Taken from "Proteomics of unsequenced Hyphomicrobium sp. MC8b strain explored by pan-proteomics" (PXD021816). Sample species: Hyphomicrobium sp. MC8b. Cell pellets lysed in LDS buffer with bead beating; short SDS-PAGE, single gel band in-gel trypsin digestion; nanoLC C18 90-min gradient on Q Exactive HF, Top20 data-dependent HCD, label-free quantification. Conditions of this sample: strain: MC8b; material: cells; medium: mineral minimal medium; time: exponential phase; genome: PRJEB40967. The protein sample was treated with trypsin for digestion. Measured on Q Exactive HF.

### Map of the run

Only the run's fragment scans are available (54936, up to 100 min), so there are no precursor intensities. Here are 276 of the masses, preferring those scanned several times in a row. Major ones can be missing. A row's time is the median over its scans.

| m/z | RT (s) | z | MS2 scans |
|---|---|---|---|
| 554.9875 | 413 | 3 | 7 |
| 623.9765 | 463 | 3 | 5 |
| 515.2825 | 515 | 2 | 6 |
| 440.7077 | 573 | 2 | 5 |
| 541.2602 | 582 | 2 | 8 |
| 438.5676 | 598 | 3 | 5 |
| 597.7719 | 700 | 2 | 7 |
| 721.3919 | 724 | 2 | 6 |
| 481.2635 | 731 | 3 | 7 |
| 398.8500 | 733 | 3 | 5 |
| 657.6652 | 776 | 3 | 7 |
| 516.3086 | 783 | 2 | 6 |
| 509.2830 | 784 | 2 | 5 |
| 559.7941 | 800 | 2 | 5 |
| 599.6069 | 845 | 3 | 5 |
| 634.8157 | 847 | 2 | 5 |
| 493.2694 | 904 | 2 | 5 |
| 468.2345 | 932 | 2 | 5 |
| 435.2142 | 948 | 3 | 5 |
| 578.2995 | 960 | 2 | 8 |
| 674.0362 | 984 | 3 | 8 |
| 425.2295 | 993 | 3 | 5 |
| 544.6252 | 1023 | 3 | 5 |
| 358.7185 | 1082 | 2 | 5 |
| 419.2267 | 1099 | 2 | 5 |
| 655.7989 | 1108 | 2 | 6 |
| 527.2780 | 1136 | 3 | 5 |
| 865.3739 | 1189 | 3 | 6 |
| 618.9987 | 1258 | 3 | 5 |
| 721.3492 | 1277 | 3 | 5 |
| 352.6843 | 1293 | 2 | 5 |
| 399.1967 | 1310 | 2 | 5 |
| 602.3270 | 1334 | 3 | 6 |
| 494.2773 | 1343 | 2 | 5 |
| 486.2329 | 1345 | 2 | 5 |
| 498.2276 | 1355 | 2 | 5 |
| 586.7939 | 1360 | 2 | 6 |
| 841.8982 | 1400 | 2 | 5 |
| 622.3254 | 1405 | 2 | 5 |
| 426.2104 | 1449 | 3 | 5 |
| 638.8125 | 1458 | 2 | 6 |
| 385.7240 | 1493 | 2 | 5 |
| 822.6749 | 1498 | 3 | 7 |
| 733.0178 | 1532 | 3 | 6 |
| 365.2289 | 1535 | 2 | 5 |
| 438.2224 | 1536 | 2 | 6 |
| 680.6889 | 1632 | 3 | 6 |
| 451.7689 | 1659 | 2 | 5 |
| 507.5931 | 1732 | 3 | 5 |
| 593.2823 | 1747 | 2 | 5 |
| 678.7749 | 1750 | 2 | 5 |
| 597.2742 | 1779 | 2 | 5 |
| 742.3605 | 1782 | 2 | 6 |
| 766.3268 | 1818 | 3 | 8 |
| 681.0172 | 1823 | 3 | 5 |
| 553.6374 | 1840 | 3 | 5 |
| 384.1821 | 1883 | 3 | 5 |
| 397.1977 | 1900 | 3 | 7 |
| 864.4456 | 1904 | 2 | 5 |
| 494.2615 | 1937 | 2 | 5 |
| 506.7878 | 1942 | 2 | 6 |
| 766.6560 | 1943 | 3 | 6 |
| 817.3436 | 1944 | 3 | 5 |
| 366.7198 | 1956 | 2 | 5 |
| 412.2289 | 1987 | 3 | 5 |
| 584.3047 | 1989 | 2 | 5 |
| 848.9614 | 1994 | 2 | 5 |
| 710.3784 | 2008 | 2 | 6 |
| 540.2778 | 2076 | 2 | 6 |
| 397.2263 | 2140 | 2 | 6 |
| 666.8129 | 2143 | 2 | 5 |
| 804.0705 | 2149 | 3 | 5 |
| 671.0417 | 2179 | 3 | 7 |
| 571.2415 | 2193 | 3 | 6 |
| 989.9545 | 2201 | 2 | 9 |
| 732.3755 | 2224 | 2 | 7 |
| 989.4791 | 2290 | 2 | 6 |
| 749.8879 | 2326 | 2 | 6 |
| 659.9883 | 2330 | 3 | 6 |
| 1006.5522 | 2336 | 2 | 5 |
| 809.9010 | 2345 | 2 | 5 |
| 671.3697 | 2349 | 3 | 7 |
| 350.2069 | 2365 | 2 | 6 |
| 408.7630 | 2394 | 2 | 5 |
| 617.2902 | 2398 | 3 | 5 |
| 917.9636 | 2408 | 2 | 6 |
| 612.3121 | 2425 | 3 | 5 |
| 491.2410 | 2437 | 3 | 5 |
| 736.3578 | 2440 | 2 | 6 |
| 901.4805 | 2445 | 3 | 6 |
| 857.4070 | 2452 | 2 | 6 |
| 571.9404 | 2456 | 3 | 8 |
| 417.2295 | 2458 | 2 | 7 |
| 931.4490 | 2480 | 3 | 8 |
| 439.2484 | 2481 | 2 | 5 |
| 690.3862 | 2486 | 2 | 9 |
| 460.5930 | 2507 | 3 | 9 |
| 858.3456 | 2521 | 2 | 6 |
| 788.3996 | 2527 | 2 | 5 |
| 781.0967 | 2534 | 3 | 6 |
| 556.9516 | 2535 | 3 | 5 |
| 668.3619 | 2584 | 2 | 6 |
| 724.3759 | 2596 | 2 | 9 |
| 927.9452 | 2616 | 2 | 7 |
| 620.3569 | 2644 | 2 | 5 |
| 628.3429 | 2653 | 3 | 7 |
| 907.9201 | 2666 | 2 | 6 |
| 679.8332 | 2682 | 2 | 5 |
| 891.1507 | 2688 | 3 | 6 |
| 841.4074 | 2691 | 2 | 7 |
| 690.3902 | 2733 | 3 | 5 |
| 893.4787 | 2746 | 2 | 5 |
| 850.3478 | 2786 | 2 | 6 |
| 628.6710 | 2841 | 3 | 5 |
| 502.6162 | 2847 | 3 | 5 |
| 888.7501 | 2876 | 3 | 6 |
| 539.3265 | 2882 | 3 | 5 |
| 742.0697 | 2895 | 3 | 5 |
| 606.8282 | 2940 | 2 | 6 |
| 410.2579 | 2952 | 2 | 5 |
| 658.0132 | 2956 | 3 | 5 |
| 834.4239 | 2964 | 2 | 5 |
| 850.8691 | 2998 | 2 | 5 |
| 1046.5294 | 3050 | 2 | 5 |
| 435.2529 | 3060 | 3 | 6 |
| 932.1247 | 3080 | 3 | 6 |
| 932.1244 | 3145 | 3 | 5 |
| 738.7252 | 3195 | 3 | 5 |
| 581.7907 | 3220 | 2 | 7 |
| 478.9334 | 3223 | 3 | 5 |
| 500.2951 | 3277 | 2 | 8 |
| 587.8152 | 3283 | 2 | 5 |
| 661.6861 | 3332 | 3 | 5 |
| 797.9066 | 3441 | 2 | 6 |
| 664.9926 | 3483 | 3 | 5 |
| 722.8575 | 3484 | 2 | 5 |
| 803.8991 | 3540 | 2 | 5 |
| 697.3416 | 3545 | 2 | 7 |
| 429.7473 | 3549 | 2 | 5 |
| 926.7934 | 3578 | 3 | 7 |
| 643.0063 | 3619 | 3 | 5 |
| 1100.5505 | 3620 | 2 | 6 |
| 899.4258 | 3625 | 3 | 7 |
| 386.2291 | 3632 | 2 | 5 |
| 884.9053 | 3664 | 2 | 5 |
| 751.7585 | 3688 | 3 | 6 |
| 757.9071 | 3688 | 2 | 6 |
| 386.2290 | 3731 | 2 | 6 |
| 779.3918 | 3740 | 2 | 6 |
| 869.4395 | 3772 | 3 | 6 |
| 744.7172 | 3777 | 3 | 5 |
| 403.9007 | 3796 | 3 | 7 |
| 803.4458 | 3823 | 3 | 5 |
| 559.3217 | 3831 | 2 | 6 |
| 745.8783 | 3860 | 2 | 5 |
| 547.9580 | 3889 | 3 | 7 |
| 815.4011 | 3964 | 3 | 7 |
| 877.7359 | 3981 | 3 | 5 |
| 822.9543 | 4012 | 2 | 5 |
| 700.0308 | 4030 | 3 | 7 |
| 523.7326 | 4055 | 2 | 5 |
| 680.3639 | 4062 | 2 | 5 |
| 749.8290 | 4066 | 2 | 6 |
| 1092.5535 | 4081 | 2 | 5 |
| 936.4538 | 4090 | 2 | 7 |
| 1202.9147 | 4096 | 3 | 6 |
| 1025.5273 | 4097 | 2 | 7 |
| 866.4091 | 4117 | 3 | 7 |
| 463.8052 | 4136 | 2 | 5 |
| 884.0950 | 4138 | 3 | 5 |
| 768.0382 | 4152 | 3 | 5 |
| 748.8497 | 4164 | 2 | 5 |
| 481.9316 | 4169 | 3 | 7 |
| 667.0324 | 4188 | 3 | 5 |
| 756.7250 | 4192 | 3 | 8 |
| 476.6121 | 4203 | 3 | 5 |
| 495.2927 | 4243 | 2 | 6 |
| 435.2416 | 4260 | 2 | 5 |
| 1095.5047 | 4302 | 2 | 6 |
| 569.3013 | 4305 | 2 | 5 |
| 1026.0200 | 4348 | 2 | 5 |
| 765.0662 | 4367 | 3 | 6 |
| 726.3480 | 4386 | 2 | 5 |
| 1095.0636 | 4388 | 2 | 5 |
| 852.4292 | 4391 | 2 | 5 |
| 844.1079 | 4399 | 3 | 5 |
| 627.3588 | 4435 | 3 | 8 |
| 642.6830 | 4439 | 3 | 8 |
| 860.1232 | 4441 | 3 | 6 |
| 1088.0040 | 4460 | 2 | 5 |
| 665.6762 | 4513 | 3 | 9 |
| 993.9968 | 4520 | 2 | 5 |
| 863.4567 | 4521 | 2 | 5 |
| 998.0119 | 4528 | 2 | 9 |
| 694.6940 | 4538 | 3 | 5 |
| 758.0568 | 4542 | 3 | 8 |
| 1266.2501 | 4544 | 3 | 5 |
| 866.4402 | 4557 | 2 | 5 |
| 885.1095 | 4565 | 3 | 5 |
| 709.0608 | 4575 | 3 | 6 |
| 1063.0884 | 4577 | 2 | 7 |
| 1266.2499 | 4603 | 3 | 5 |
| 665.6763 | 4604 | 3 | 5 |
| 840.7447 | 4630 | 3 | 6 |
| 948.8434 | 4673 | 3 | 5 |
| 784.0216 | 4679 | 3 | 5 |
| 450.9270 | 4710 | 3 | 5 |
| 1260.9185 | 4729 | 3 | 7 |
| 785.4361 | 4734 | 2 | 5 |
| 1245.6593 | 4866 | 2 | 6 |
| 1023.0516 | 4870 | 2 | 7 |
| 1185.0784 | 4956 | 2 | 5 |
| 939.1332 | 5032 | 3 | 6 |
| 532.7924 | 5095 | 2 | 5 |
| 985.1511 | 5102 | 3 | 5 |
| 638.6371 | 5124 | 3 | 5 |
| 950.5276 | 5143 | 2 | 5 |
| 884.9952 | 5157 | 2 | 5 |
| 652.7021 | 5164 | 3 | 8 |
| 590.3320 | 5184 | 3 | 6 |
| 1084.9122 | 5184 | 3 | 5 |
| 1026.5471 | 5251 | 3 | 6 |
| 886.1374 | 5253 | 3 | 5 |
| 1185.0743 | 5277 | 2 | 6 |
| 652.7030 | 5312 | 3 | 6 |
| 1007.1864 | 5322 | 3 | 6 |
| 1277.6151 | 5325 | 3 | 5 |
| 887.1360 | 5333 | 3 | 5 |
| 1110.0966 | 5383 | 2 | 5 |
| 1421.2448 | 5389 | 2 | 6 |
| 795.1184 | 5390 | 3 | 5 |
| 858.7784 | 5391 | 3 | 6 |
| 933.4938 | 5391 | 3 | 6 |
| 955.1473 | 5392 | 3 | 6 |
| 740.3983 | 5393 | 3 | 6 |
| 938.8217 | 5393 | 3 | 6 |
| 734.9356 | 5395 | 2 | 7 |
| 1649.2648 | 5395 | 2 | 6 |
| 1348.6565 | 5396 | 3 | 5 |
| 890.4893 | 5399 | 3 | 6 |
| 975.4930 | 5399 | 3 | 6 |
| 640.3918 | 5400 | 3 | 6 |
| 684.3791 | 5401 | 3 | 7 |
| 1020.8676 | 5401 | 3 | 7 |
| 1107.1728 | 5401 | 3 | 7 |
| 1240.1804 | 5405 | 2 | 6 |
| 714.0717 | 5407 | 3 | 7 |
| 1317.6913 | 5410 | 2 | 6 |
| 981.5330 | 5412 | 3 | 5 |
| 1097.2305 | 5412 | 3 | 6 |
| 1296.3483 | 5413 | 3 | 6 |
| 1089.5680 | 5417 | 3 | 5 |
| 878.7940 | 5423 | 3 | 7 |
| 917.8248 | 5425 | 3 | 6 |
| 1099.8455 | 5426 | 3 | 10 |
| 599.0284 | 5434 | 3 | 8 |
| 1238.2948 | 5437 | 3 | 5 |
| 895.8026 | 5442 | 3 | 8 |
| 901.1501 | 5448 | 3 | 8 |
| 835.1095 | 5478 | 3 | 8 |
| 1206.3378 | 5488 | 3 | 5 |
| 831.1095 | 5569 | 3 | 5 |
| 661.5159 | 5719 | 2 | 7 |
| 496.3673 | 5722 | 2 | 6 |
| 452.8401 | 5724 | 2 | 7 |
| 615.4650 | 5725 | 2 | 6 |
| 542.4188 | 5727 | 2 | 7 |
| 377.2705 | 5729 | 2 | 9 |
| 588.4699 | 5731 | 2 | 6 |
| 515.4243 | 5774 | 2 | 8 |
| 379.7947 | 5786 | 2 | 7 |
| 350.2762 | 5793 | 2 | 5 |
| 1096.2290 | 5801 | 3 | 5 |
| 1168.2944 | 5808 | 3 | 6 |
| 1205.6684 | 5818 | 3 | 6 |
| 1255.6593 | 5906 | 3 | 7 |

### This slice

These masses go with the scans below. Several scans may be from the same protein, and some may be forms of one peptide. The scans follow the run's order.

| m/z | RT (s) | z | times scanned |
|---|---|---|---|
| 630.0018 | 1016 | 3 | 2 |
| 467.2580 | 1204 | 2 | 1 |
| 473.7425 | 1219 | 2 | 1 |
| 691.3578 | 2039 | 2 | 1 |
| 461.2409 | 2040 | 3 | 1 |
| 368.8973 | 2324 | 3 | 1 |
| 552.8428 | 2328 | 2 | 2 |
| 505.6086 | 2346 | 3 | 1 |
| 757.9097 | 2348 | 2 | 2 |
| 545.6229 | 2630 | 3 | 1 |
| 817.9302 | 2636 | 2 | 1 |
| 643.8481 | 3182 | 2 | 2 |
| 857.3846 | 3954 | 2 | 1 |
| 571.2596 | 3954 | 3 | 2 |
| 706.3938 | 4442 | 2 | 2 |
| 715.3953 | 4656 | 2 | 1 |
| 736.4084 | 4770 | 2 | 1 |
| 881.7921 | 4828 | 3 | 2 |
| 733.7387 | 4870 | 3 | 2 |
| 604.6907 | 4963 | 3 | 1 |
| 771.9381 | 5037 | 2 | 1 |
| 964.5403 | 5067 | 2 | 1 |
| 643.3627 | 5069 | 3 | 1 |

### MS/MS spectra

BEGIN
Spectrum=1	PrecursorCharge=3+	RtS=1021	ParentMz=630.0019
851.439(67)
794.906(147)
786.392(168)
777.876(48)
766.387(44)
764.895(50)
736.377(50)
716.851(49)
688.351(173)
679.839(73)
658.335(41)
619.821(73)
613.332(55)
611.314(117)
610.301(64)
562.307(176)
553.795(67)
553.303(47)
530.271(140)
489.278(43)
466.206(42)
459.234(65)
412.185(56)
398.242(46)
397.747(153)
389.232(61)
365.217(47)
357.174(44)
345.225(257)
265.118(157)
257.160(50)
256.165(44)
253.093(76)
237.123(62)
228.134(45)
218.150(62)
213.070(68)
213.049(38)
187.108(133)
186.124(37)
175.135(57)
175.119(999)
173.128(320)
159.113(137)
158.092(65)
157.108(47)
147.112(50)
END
Proposed peptide: VSLGGVHDEAEIRGHRR
Posterior probability: 99%
Protein: Lon protease (lon, N0B9R5, Hyphomicrobium denitrificans)
What each peak is: y1-H2O 157.108; y1-NH3 158.092; a2 159.113; y1 175.119; b2 187.108; internal LGG 228.134; internal HD 253.093; y6-NH3 2+ 389.232; y6 2+ 397.747; y8-NH3 2+ 489.278; y14 3+ 530.271; y9-H2O 2+ 553.303; y9-NH3 2+ 553.795; y9 2+ 562.307; y10-NH3 2+ 611.314; y10 2+ 619.821; y11-NH3 2+ 679.839; y11 2+ 688.351; y14-NH3 2+ 786.392; y14 2+ 794.906

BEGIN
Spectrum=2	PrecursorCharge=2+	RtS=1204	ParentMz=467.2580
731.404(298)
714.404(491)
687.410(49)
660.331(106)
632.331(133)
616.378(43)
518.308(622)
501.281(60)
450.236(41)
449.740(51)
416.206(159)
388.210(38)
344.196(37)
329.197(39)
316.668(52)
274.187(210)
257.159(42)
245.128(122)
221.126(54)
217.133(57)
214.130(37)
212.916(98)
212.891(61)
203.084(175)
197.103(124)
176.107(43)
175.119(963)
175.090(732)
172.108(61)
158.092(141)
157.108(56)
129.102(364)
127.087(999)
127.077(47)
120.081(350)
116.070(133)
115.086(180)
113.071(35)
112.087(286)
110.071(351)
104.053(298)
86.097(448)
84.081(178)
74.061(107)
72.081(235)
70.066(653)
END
Proposed peptide: AMGRPFVR
Posterior probability: 90%
Protein: Lon protease (lon, N0B9R5, Hyphomicrobium denitrificans)
What each peak is: immonium P 70.066; immonium V 72.081; immonium M 104.053; immonium R-NH3 112.087; immonium F 120.081; y1-H2O 157.108; y1-NH3 158.092; a2 175.090; y1 175.119; b2 203.084; internal GR 214.130; internal PF-CO 217.133; internal PF 245.128; y2-NH3 257.159; y2 274.187; y5-NH3 2+ 329.197; internal PFV 344.196; a4 388.210; b4 416.206; y4-NH3 501.281; y4 518.308; a6 632.331; b6 660.331; y6-NH3 714.404

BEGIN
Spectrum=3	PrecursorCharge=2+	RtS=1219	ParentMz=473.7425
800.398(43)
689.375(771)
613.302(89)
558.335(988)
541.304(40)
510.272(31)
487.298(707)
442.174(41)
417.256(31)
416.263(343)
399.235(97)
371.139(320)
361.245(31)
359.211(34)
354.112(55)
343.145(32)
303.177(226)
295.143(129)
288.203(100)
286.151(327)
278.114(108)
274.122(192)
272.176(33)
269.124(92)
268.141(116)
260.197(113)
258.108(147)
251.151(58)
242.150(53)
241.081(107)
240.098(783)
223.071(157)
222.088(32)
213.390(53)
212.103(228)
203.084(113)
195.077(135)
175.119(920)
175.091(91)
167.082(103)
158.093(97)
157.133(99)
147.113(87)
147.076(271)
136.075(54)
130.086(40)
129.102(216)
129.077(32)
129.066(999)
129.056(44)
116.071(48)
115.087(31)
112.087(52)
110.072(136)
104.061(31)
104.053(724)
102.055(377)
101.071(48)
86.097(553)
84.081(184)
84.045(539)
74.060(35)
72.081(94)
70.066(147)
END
Proposed peptide: EQMAAIQR
Posterior probability: 99%
Protein: Lon protease (lon, N0B9R5, Hyphomicrobium denitrificans)
What each peak is: immonium E-H2O 84.045; immonium L/I 86.097; immonium Q 101.071; a1 102.055; immonium M 104.053; immonium R-NH3 112.087; y1-NH3 158.093; internal MA-CO 175.091; y1 175.119; internal MA 203.084; b2-H2O 240.098; b2-NH3 241.081; internal IQ 242.150; b2 258.108; internal MAA 274.122; y2-NH3 286.151; y2 303.177; b3-H2O 371.139; y3-NH3 399.235; y3 416.263; b4-H2O 442.174; y4 487.298; y5-NH3 541.304; y5 558.335; y6 689.375

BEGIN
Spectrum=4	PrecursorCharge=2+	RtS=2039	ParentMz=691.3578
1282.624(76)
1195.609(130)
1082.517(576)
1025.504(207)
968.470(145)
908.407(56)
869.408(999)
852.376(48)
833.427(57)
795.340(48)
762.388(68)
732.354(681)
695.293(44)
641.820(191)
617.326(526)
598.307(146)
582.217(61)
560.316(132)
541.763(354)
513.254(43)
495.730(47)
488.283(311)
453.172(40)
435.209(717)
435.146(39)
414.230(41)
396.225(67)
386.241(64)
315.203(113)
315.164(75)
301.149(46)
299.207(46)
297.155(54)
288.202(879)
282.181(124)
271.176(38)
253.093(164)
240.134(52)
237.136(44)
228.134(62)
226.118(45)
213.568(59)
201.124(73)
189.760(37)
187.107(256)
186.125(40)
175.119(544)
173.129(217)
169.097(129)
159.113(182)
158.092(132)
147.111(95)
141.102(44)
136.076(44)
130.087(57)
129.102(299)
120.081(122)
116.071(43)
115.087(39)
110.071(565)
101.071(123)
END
Against scan 1, the neutral mass is about 506.28 Da lighter. Shared peaks include scan 1's b2 and y1. Shifted by that mass, divided by the ion's charge: scan 1's y11 2+ to 435.209 (y7 2+ here), y14 2+ to 541.763 (y10 2+ here).
Proposed peptide: VSLGGVHDEAEIR
Posterior probability: 99%
Protein: Lon protease (lon, N0B9R5, Hyphomicrobium denitrificans)
What each peak is: immonium H 110.071; y1-NH3 158.092; a2 159.113; b2-H2O 169.097; internal SL-CO 173.129; y1 175.119; b2 187.107; internal SL 201.124; internal LGG 228.134; internal VH 237.136; internal HD 253.093; y2-NH3 271.176; b3-H2O 282.181; y2 288.202; internal SLGG 315.164; a5 386.241; b5-H2O 396.225; b5 414.230; y7 2+ 435.209; internal HDEA 453.172; y4 488.283; y9 2+ 513.254; y10 2+ 541.763; y11 2+ 598.307; y5 617.326; y12 2+ 641.820; y6 732.354; y7-NH3 852.376; y7 869.408; y8 968.470; y9 1025.504; y10 1082.517; y11 1195.609; y12 1282.624

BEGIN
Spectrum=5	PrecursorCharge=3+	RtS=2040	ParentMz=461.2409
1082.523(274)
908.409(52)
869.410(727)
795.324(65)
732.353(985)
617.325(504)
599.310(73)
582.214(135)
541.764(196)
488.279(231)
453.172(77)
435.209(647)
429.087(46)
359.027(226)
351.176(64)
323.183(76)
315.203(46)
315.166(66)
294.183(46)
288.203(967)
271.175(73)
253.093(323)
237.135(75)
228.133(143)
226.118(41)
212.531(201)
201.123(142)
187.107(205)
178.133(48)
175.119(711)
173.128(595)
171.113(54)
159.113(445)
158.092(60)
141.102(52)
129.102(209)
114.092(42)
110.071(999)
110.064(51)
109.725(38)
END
Same neutral mass as scan 4, at another charge and at about the same time. The peaks in common include that scan's y2, y4, y5, y6, y7, y7 2+, y10 and y10 2+.
Proposed peptide: VSLGGVHDEAEIR
Posterior probability: 99%
Protein: Lon protease (lon, N0B9R5, Hyphomicrobium denitrificans)
What each peak is: immonium H 110.071; y1-NH3 158.092; a2 159.113; internal LG 171.113; internal SL-CO 173.128; y1 175.119; b2 187.107; internal SL 201.123; internal LGG 228.133; internal VH 237.135; internal HD 253.093; y2-NH3 271.175; y2 288.203; internal SLGG 315.166; internal GGVH 351.176; y7 2+ 435.209; internal HDEA 453.172; y4 488.279; y10 2+ 541.764; y5-H2O 599.310; y5 617.325; y6 732.353; y7 869.410; y10 1082.523

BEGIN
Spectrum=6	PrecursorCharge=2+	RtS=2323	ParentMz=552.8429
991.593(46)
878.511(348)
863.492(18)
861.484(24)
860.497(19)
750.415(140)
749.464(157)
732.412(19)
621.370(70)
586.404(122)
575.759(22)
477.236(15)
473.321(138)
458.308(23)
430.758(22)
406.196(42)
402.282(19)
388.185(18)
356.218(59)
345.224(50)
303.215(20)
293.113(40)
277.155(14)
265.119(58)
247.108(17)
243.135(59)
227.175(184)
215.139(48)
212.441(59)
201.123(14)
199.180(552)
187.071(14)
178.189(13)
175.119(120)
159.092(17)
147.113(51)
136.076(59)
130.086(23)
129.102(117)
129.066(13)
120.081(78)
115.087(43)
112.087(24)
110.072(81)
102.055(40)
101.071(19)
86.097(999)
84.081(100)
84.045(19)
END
Proposed peptide: IIEYLAVRK
Posterior probability: 99%
Protein: a variant or close relative of Lon protease (lon, N0B9R5, Hyphomicrobium denitrificans)
What each peak is: immonium E-H2O 84.045; immonium K-NH3 84.081; immonium L/I 86.097; immonium E 102.055; immonium R-NH3 112.087; y1-H2O 129.102; y1-NH3 130.086; immonium Y 136.076; y1 147.113; a2 199.180; internal IE-CO 215.139; b2 227.175; internal IE 243.135; internal EY-CO 265.119; internal YL 277.155; internal EY 293.113; y2 303.215; b3 356.218; internal IEY-H2O 388.185; y3 402.282; internal IEY 406.196; y7-H2O 2+ 430.758; y4 473.321; internal EYLA 477.236; y5 586.404; y6 749.464; y7-H2O 860.497; y7-NH3 861.484; y7 878.511; y8 991.593

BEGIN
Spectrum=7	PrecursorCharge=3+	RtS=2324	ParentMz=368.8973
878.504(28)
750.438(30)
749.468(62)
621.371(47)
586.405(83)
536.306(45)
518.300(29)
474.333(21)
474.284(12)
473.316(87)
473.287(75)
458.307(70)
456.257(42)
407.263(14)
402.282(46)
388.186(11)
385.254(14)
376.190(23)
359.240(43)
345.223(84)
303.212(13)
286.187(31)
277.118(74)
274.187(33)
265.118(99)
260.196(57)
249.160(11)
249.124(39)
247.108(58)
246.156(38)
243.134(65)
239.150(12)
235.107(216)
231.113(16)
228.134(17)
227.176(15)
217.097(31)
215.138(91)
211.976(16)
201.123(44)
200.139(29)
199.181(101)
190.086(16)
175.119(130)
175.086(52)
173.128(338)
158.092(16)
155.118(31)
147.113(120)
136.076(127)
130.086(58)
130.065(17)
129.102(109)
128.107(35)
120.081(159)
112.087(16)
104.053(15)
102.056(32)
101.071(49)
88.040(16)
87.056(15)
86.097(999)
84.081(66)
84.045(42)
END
Same neutral mass as scan 6, at another charge and at about the same time. Shared peaks include that scan's b2, y1, y2, y3, y4, y5, y6 and y7.
Proposed peptide: IIEYLAVRK
Posterior probability: 99%
Protein: a variant or close relative of Lon protease (lon, N0B9R5, Hyphomicrobium denitrificans)
What each peak is: immonium E-H2O 84.045; immonium K-NH3 84.081; immonium L/I 86.097; immonium E 102.056; immonium R-NH3 112.087; y1-H2O 129.102; y1-NH3 130.086; immonium Y 136.076; y1 147.113; a2 199.181; internal IE-CO 215.138; b2 227.176; internal IE 243.134; y2-NH3 286.187; y2 303.212; y3-NH3 385.254; y3 402.282; y4 473.316; y5 586.405; y6 749.468; y7 878.504

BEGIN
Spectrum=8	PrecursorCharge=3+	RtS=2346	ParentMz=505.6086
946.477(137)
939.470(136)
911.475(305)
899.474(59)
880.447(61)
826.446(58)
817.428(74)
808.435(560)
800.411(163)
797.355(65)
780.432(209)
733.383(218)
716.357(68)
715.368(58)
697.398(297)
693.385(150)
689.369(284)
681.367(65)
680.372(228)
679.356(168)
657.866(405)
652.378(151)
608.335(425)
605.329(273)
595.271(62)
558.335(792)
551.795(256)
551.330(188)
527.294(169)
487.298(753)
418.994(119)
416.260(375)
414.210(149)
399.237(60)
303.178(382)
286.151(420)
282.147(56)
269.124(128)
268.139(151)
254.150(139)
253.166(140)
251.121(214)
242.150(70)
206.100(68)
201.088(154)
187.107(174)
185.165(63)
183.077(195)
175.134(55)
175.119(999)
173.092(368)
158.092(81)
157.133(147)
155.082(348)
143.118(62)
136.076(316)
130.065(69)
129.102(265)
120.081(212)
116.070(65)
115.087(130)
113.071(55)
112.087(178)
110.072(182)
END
Against scan 3, this peptide measures about 568.33 Da heavier. The peaks in common include scan 3's y1, y2, y3, y4, y5 and y6. Shifted by that mass: that scan's b2 to 826.446 (b7 here).
Proposed peptide: EAVLREQMAAIQR
Posterior probability: 99%
Protein: Lon protease (lon, N0B9R5, Hyphomicrobium denitrificans)
What each peak is: immonium R-NH3 112.087; y1-NH3 158.092; a2 173.092; y1 175.119; b2-H2O 183.077; b2 201.088; internal IQ 242.150; b3-H2O 282.147; y2-NH3 286.151; y2 303.178; y3-NH3 399.237; internal REQ 414.210; y3 416.260; y4 487.298; internal LREQ 527.294; b5-H2O 551.330; y9 2+ 551.795; y5 558.335; y10 2+ 608.335; y11 2+ 657.866; b6-H2O 680.372; b6-NH3 681.367; y6 689.369; y12 2+ 693.385; y7-NH3 800.411; b7-H2O 808.435; y7 817.428; b7 826.446; b8-H2O 939.470; y8 946.477

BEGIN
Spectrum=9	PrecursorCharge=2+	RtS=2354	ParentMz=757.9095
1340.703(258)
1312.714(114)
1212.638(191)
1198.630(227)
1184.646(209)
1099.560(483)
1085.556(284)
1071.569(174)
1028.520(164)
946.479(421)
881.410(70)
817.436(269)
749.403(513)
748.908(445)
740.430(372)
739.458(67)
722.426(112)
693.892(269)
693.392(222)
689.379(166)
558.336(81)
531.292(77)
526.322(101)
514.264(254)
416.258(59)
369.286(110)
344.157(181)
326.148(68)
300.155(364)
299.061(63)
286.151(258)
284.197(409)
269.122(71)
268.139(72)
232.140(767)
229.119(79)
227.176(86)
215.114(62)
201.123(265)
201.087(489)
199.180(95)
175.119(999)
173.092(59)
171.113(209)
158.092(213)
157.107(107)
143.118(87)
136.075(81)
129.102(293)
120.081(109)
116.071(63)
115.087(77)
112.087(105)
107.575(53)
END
The same neutral mass as scan 8, at another charge and at about the same time. The peaks in common include that scan's b2, y1, y3, y5, y6, y7, y8 and y12 2+.
Proposed peptide: EAVLREQMAAIQR
Posterior probability: 99%
Protein: Lon protease (lon, N0B9R5, Hyphomicrobium denitrificans)
What each peak is: immonium R-NH3 112.087; internal AV-CO 143.118; y1-H2O 157.107; y1-NH3 158.092; internal AV 171.113; a2 173.092; y1 175.119; b2 201.087; internal AVL 284.197; y2-NH3 286.151; b3 300.155; y3 416.258; y5 558.336; y6 689.379; y12 2+ 693.392; y12 2+ isotope 693.892; precursor-H2O 2+ 748.908; precursor-NH3 2+ 749.403; y7 817.436; y8 946.479; b9 1028.520; a10 1071.569; y9-NH3 1085.556; b10 1099.560; a11 1184.646; y10-NH3 1198.630; b11 1212.638; a12 1312.714; b12 1340.703

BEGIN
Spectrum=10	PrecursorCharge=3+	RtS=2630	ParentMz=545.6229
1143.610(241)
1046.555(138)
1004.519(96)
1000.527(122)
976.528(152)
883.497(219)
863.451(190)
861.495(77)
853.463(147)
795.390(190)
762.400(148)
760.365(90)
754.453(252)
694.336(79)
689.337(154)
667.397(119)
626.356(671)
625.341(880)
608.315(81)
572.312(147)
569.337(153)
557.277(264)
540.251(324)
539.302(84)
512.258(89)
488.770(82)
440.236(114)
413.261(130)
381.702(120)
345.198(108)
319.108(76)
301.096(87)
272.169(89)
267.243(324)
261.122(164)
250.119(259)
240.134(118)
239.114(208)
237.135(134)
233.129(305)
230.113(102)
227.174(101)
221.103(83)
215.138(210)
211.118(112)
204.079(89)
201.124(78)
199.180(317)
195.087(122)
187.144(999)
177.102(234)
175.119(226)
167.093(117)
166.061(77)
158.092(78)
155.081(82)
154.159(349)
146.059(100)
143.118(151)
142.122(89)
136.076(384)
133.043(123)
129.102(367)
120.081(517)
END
Proposed peptide: TLNYPYEKGPLSPR
Posterior probability: 99%
Protein: NADH-quinone oxidoreductase subunit I (nuoI, N0BBG2, Hyphomicrobium denitrificans)
What each peak is: immonium Y 136.076; y1-NH3 158.092; y1 175.119; a2 187.144; b2 215.138; y2 272.169; y5 569.337; y10 2+ 572.312; y6 626.356; y7 754.453; y8 883.497; y9 1046.555; y10 1143.610

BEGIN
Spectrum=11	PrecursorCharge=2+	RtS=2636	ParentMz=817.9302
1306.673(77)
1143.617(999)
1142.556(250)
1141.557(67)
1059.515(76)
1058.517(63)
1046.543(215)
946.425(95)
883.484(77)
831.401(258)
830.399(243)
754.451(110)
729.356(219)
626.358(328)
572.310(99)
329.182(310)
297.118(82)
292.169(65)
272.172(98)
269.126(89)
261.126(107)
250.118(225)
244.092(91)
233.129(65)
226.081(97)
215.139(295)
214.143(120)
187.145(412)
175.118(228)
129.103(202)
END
The same neutral mass as scan 10, in a different charge state and at about the same time. Shared peaks include that scan's b2, y1, y2, y6, y7, y10 and y10 2+.
Proposed peptide: TLNYPYEKGPLSPR
Posterior probability: 99%
Protein: NADH-quinone oxidoreductase subunit I (nuoI, N0BBG2, Hyphomicrobium denitrificans)
What each peak is: y1 175.118; a2 187.145; b2 215.139; y2 272.172; b3 329.182; y10 2+ 572.310; y6 626.358; y7 754.451; y10 1143.617; y11 1306.673

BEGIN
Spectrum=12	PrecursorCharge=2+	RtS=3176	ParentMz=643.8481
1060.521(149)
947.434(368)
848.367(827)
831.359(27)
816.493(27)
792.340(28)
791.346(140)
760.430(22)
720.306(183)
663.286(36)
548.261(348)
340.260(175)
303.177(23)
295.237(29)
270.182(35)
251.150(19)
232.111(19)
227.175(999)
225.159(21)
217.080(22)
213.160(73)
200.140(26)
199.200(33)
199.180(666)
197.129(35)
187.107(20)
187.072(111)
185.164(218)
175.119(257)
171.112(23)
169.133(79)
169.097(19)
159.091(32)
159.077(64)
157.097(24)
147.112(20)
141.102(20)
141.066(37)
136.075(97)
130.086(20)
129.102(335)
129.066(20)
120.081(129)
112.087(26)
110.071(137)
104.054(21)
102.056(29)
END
Proposed peptide: LLLVGAGDNC(+57.02)VR
Posterior probability: 99%
What each peak is: immonium R-NH3 112.087; internal GA 129.066; internal VG-CO 129.102; internal VG 157.097; y1 175.119; internal LV-CO 185.164; a2 199.180; internal LV 213.160; b2 227.175; internal LVG 270.182; b3 340.260; y4 548.261; y5 663.286; y6 720.306; y7 791.346; y8 848.367; y9 947.434; y10 1060.521

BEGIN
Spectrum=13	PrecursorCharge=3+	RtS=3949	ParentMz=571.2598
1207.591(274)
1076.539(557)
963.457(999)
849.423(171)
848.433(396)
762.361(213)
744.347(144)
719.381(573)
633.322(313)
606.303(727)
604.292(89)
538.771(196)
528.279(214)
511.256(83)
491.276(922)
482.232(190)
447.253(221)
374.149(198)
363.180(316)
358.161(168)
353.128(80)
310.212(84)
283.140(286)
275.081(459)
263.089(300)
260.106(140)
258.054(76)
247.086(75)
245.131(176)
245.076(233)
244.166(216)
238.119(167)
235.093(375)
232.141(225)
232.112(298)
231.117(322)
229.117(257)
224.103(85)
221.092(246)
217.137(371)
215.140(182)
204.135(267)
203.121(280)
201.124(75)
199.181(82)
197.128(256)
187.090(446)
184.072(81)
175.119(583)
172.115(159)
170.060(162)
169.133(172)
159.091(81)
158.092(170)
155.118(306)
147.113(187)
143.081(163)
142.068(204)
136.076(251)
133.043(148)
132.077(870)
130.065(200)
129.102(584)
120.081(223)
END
Proposed peptide: NC(+57.02)VMMLDEIDKMGR
Posterior probability: 99%
Protein: Lon protease (lon, N0B9R5, Hyphomicrobium denitrificans)
What each peak is: immonium C(cam) 133.043; y1-NH3 158.092; y1 175.119; y2 232.141; a2 247.086; b2-NH3 258.054; b2 275.081; internal LDE 358.161; y3 363.180; b3 374.149; y8 2+ 482.232; y4 491.276; y9 2+ 538.771; y10 2+ 604.292; y5 606.303; y6 719.381; y7 848.433; y8 963.457; y9 1076.539; y10 1207.591

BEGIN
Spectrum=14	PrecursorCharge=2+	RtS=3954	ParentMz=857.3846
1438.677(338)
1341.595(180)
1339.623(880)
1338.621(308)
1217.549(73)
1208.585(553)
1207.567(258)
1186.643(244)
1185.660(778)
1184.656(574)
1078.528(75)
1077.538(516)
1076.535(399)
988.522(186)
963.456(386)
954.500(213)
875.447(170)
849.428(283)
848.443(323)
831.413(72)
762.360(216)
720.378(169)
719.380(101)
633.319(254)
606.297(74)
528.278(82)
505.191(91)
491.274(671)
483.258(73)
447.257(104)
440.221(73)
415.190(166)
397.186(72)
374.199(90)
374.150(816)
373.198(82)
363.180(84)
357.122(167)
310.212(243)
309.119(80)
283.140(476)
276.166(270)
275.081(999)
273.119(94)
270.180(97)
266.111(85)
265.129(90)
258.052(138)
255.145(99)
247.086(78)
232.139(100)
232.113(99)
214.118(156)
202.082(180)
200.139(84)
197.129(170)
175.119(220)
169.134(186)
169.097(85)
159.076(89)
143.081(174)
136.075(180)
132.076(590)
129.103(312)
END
Proposed peptide: NC(+57.02)VMMLDEIDKMGR picked at isotope +2
Posterior probability: 99%
Protein: Lon protease (lon, N0B9R5, Hyphomicrobium denitrificans)
What each peak is: y1 175.119; y2 232.139; a2 247.086; b2-NH3 258.052; b2 275.081; b3-NH3 357.122; y3 363.180; b3 374.150; y4 491.274; b4 505.191; y5 606.297; y6 719.380; y6 isotope 720.378; y7-NH3 831.413; y8 963.456; y9 1076.535; y9 isotope 1077.538; y10 1207.567; y11 1338.621; y11 isotope 1339.623

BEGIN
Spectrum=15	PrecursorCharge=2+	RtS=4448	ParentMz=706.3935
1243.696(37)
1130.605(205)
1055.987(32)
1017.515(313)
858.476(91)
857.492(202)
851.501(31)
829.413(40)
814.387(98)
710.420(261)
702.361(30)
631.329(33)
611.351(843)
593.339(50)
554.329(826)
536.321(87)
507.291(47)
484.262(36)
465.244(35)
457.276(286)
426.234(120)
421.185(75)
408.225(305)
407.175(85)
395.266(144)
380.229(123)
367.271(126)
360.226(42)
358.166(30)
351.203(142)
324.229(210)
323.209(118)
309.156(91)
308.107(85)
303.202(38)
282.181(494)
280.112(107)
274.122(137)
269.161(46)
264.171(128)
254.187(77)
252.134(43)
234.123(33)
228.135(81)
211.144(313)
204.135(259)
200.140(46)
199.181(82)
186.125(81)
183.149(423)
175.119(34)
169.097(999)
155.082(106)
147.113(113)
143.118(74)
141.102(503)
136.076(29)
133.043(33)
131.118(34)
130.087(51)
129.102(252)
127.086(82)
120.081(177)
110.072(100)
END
Proposed peptide: APILC(+57.02)FVGPPGVGK
Posterior probability: 99%
Protein: Lon protease (lon, N0B9R5, Hyphomicrobium denitrificans)
What each peak is: immonium F 120.081; internal GP-CO 127.086; y1-H2O 129.102; y1-NH3 130.087; immonium C(cam) 133.043; a2 141.102; y1 147.113; internal GP 155.082; b2 169.097; internal PI-CO 183.149; y2-H2O 186.125; y2 204.135; internal PI 211.144; internal GPP 252.134; a3 254.187; b3-H2O 264.171; internal LC(+57.02) 274.122; internal C(+57.02)F-CO 280.112; b3 282.181; y3 303.202; internal C(+57.02)F 308.107; internal GPPG 309.156; internal PIL 324.229; internal VGPP 351.203; y4 360.226; a4 367.271; b4 395.266; internal C(+57.02)FV 407.175; internal PPGVG 408.225; y5 457.276; internal PILC(+57.02) 484.262; y6 554.329; y7 611.351; internal PILC(+57.02)F 631.329; b6 702.361; y8 710.420; y9 857.492; y10 1017.515; y11 1130.605; y12 1243.696

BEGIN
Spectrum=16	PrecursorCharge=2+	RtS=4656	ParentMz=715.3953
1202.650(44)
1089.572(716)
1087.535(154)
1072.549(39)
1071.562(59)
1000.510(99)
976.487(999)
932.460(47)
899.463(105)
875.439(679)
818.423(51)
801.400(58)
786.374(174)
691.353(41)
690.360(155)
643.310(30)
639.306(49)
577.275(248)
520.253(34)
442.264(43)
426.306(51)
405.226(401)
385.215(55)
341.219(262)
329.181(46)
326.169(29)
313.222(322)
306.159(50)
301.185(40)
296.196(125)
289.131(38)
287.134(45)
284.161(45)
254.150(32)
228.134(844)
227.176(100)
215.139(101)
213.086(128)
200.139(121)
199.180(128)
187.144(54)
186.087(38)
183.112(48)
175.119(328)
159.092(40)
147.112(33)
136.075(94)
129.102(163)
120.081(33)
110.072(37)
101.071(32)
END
Proposed peptide: GGLILTGQLGDVMR
Posterior probability: 99%
Protein: a variant or close relative of Lon protease (lon, N0B9R5, Hyphomicrobium denitrificans)
What each peak is: immonium Q 101.071; y1 175.119; internal GQ 186.087; internal LT-CO 187.144; internal LI-CO 199.180; a3 200.139; internal LT 215.139; internal LI 227.176; b3 228.134; internal TGQ 287.134; y2-NH3 289.131; y2 306.159; a4 313.222; b4 341.219; y3 405.226; y4 520.253; y5 577.275; y6 690.360; y7 818.423; y8 875.439; y9 976.487; y10-H2O 1071.562; y10-NH3 1072.549; y10 1089.572; y11 1202.650

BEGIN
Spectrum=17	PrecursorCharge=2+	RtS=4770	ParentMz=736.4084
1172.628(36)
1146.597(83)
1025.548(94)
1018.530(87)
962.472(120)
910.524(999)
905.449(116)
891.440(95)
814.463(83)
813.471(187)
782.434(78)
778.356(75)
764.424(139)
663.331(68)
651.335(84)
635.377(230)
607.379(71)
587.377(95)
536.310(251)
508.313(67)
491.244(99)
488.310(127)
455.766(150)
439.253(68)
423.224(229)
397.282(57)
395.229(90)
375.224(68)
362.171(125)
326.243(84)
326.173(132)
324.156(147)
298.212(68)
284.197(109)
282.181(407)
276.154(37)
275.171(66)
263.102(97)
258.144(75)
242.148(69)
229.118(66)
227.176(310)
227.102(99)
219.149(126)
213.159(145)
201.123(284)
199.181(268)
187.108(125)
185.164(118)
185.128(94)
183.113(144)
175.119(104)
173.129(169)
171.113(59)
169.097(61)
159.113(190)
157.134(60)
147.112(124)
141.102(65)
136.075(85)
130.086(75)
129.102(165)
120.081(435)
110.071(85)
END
Proposed peptide: no confident match

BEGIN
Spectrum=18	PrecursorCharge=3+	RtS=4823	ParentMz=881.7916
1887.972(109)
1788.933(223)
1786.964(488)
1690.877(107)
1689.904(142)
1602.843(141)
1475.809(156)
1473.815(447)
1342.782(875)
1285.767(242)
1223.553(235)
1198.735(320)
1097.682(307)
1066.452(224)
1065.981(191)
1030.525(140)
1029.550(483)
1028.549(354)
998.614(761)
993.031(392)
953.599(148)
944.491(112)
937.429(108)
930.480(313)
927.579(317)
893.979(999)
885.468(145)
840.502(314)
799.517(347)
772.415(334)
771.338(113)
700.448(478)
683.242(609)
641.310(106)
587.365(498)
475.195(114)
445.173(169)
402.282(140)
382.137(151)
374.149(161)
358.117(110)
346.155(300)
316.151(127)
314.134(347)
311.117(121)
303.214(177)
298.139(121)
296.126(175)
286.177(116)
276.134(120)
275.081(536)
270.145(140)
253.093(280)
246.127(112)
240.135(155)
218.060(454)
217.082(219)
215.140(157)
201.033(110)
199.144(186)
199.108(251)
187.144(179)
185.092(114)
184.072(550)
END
Proposed peptide: unknown

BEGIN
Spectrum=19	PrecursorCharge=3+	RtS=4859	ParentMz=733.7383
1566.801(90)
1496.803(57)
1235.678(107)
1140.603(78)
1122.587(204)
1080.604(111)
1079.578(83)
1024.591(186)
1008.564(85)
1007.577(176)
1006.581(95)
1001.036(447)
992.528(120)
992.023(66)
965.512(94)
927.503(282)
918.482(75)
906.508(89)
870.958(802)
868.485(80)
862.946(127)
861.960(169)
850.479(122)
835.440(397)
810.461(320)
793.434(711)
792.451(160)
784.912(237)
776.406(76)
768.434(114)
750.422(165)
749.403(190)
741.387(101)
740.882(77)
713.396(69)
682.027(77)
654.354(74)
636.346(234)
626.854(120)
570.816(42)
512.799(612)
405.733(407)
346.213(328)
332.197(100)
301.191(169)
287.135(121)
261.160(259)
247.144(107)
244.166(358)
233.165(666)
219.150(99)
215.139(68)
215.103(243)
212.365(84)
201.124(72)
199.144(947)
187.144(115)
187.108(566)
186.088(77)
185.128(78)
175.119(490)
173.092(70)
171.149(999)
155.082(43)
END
Proposed peptide: VVFIATANMLDTIPGPLRDR
Posterior probability: 99%
Protein: Lon protease (lon, N0B9R5, Hyphomicrobium denitrificans)
What each peak is: internal PG 155.082; a2 171.149; internal AT 173.092; y1 175.119; internal IA 185.128; internal AN 186.088; internal TI-CO 187.144; b2 199.144; internal TI 215.139; internal VF-CO 219.150; internal FI-CO 233.165; internal VF 247.144; internal FI 261.160; internal TAN 287.135; internal FIA 332.197; b3 346.213; y7 2+ 405.733; y9 2+ 512.799; y11 2+ 626.854; internal PGPLRD 636.346; y13-NH3 2+ 740.882; y13-NH3 2+ isotope 741.387; y13 2+ 749.403; y14-NH3 2+ 776.406; y14 2+ 784.912; y7-H2O 792.451; y7-NH3 793.434; y7 810.461; y15 2+ 835.440; y16-H2O 2+ 861.960; y16 2+ 870.958; y8-NH3 906.508; y17 2+ 927.503; y18-H2O 2+ 992.023; y18-NH3 2+ 992.528; y18 2+ 1001.036; y9-H2O 1006.581; y9 1024.591; y10-NH3 1122.587; y11-NH3 1235.678

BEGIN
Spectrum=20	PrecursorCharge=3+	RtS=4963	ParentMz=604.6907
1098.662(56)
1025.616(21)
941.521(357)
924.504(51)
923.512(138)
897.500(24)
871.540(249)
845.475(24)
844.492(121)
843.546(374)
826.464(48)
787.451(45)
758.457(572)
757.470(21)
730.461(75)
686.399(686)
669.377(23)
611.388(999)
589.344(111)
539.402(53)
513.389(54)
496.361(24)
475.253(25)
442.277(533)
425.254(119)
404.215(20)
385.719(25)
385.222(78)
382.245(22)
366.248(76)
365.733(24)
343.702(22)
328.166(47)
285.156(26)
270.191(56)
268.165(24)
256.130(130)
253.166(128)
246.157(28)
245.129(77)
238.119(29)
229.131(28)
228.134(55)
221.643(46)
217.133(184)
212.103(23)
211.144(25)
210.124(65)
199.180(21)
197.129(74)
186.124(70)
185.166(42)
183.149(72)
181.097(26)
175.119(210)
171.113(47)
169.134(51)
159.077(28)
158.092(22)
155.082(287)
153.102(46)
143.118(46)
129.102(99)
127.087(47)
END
Proposed peptide: IRILDFIPGTPFPVAR
Posterior probability: 99%
Protein: Lon protease (lon, N0B9R5, Hyphomicrobium denitrificans)
What each peak is: b2-NH3 2+ 127.087; internal VA-CO 143.118; internal PG 155.082; y1-NH3 158.092; internal GT 159.077; internal PV-CO 169.134; internal VA 171.113; y1 175.119; internal IP-CO 183.149; internal PV 197.129; internal IP 211.144; internal PF-CO 217.133; y4 2+ 221.643; y2-NH3 229.131; internal PGT-H2O 238.119; internal PF 245.129; y2 246.157; b2-NH3 253.166; internal PGT 256.130; internal IPG 268.165; b2 270.191; y6 2+ 343.702; b3-NH3 366.248; y7-H2O 2+ 385.222; y4-NH3 425.254; y4 442.277; b4 496.361; y5 589.344; b5 611.388; y6-NH3 669.377; y6 686.399; a6 730.461; b6 758.457; y7 787.451; y8-H2O 826.464; a7 843.546; b7 871.540; y9-H2O 923.512; y9 941.521; b9 1025.616

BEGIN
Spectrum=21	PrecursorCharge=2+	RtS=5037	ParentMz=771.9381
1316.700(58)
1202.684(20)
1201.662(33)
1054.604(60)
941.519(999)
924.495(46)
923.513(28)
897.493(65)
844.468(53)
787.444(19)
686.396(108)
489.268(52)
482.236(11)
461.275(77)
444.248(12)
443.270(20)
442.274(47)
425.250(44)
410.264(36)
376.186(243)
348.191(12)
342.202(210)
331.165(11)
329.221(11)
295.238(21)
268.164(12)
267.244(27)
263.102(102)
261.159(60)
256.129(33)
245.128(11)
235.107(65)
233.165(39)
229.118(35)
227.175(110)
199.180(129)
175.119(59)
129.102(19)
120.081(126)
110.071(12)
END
Relative to scan 20, the neutral mass is about 269.19 Da lighter. Recurring here: that scan's y1, y4, y6, y7 and y9. Shifted by that mass: that scan's b4 to 227.175 (b2 here), b5 to 342.202 (b3 here), b6 to 489.268 (b4 here).
Proposed peptide: ILDFIPGTPFPVAR
Posterior probability: 99%
Protein: Lon protease (lon, N0B9R5, Hyphomicrobium denitrificans)
What each peak is: immonium F 120.081; y1 175.119; a2 199.180; b2 227.175; internal LD 229.118; internal FI-CO 233.165; internal DF-CO 235.107; internal PF 245.128; internal PGT 256.129; internal FI 261.159; internal DF 263.102; internal IPG 268.164; b3 342.202; internal LDF 376.186; y4-NH3 425.250; y4 442.274; a4 461.275; b4 489.268; y6 686.396; y7 787.444; y8 844.468; y9-H2O 923.513; y9-NH3 924.495; y9 941.519; y10 1054.604; y11 1201.662; y12 1316.700

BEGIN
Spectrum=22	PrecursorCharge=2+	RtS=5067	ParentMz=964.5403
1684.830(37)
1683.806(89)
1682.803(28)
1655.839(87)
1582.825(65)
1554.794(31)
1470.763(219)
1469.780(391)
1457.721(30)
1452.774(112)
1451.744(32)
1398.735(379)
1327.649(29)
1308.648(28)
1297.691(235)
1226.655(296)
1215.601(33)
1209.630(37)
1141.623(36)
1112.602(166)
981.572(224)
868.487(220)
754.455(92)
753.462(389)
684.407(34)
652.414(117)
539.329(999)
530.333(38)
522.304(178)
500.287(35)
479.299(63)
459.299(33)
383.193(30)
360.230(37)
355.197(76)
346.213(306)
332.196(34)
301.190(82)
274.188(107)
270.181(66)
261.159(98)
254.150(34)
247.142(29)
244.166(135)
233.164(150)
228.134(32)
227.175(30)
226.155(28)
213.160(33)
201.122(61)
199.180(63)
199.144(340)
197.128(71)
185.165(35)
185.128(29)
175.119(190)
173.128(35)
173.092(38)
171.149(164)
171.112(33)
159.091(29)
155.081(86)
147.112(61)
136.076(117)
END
Relative to scan 19, the neutral mass is about 271.13 Da lighter. The peaks in common include that scan's b2, b3 and y1. Shifted by that mass: that scan's y7 to 539.329 (y5 here), y9 to 753.462 (y7 here).
Proposed peptide: VVFIATANMLDTIPGPLR
Posterior probability: 99%
Protein: Lon protease (lon, N0B9R5, Hyphomicrobium denitrificans)
What each peak is: internal PG 155.081; a2 171.149; internal AT 173.092; y1 175.119; internal IA 185.128; b2 199.144; internal FI-CO 233.164; internal VF 247.142; internal FI 261.159; internal FIA 332.196; b3 346.213; internal VFI 360.230; b4 459.299; y5-NH3 522.304; b5 530.333; y5 539.329; y6 652.414; b7-H2O 684.407; y7 753.462; y8 868.487; y9 981.572; y11-NH3 1209.630; y11 1226.655; y12 1297.691; y13 1398.735; y14 1469.780

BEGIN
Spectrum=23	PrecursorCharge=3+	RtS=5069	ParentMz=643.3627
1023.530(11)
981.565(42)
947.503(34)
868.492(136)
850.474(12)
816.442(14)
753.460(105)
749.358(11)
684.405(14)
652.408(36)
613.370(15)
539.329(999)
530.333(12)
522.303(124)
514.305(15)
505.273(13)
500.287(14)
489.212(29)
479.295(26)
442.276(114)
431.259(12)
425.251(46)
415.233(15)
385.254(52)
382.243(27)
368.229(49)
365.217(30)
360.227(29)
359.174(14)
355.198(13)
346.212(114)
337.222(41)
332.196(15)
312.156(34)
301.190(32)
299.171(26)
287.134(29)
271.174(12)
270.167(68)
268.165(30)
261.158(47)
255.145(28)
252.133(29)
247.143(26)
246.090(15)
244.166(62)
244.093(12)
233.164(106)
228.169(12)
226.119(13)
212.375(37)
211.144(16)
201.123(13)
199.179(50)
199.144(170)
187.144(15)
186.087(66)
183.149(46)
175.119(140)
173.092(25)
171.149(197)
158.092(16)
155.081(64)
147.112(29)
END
Same neutral mass as scan 22, at another charge and at about the same time. Recurring here: that scan's b3, b5, y1, y5, y6, y7, y8 and y9.
Proposed peptide: VVFIATANMLDTIPGPLR
Posterior probability: 99%
Protein: Lon protease (lon, N0B9R5, Hyphomicrobium denitrificans)
What each peak is: internal PG 155.081; y1-NH3 158.092; a2 171.149; internal AT 173.092; y1 175.119; internal IP-CO 183.149; internal AN 186.087; b2 199.144; internal IP 211.144; internal FI-CO 233.164; internal NM 246.090; internal VF 247.143; internal PGP 252.133; internal FI 261.158; internal IPG 268.165; y5 2+ 270.167; y2-NH3 271.174; internal TAN 287.134; internal FIA 332.196; b3 346.212; internal NML 359.174; internal VFI 360.227; internal IPGP 365.217; y3-NH3 368.229; y3 385.254; y4-NH3 425.251; y4 442.276; y5-NH3 522.303; b5 530.333; y5 539.329; b6-H2O 613.370; y6 652.408; b7-H2O 684.405; y7 753.460; y8-H2O 850.474; y8 868.492; b9 947.503; y9 981.565

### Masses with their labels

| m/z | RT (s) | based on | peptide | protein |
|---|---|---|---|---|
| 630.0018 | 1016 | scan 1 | VSLGGVHDEAEIRGHRR | lon |
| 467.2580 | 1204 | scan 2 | AMGRPFVR | lon |
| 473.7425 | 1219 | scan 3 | EQMAAIQR | lon |
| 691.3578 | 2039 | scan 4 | VSLGGVHDEAEIR | lon |
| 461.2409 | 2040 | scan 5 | VSLGGVHDEAEIR | lon |
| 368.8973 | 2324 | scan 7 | IIEYLAVRK | a variant or close relative of lon |
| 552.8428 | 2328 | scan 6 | IIEYLAVRK | a variant or close relative of lon |
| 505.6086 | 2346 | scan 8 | EAVLREQMAAIQR | lon |
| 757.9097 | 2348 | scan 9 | EAVLREQMAAIQR | lon |
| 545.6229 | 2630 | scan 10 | TLNYPYEKGPLSPR | nuoI |
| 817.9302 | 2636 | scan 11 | TLNYPYEKGPLSPR | nuoI |
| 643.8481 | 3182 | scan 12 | LLLVGAGDNC(+57.02)VR | - |
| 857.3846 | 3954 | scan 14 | NC(+57.02)VMMLDEIDKMGR picked at isotope +2 | lon |
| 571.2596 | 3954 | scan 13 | NC(+57.02)VMMLDEIDKMGR | lon |
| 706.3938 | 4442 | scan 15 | APILC(+57.02)FVGPPGVGK | lon |
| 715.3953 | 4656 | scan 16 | GGLILTGQLGDVMR | a variant or close relative of lon |
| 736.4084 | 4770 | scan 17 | unassigned | - |
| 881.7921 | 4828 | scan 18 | unassigned | - |
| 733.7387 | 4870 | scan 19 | VVFIATANMLDTIPGPLRDR | lon |
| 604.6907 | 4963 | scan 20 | IRILDFIPGTPFPVAR | lon |
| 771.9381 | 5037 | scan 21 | ILDFIPGTPFPVAR | lon |
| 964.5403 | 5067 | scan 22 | VVFIATANMLDTIPGPLR | lon |
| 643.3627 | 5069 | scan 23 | VVFIATANMLDTIPGPLR | lon |

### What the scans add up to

- Scans 1, 2, 3, 4, 5, 6, 7, 8, 9, 13, 14, 15, 16, 19, 20, 21, 22 and 23: 13 peptides of Lon protease (lon, N0B9R5, Hyphomicrobium denitrificans) or of its close relatives.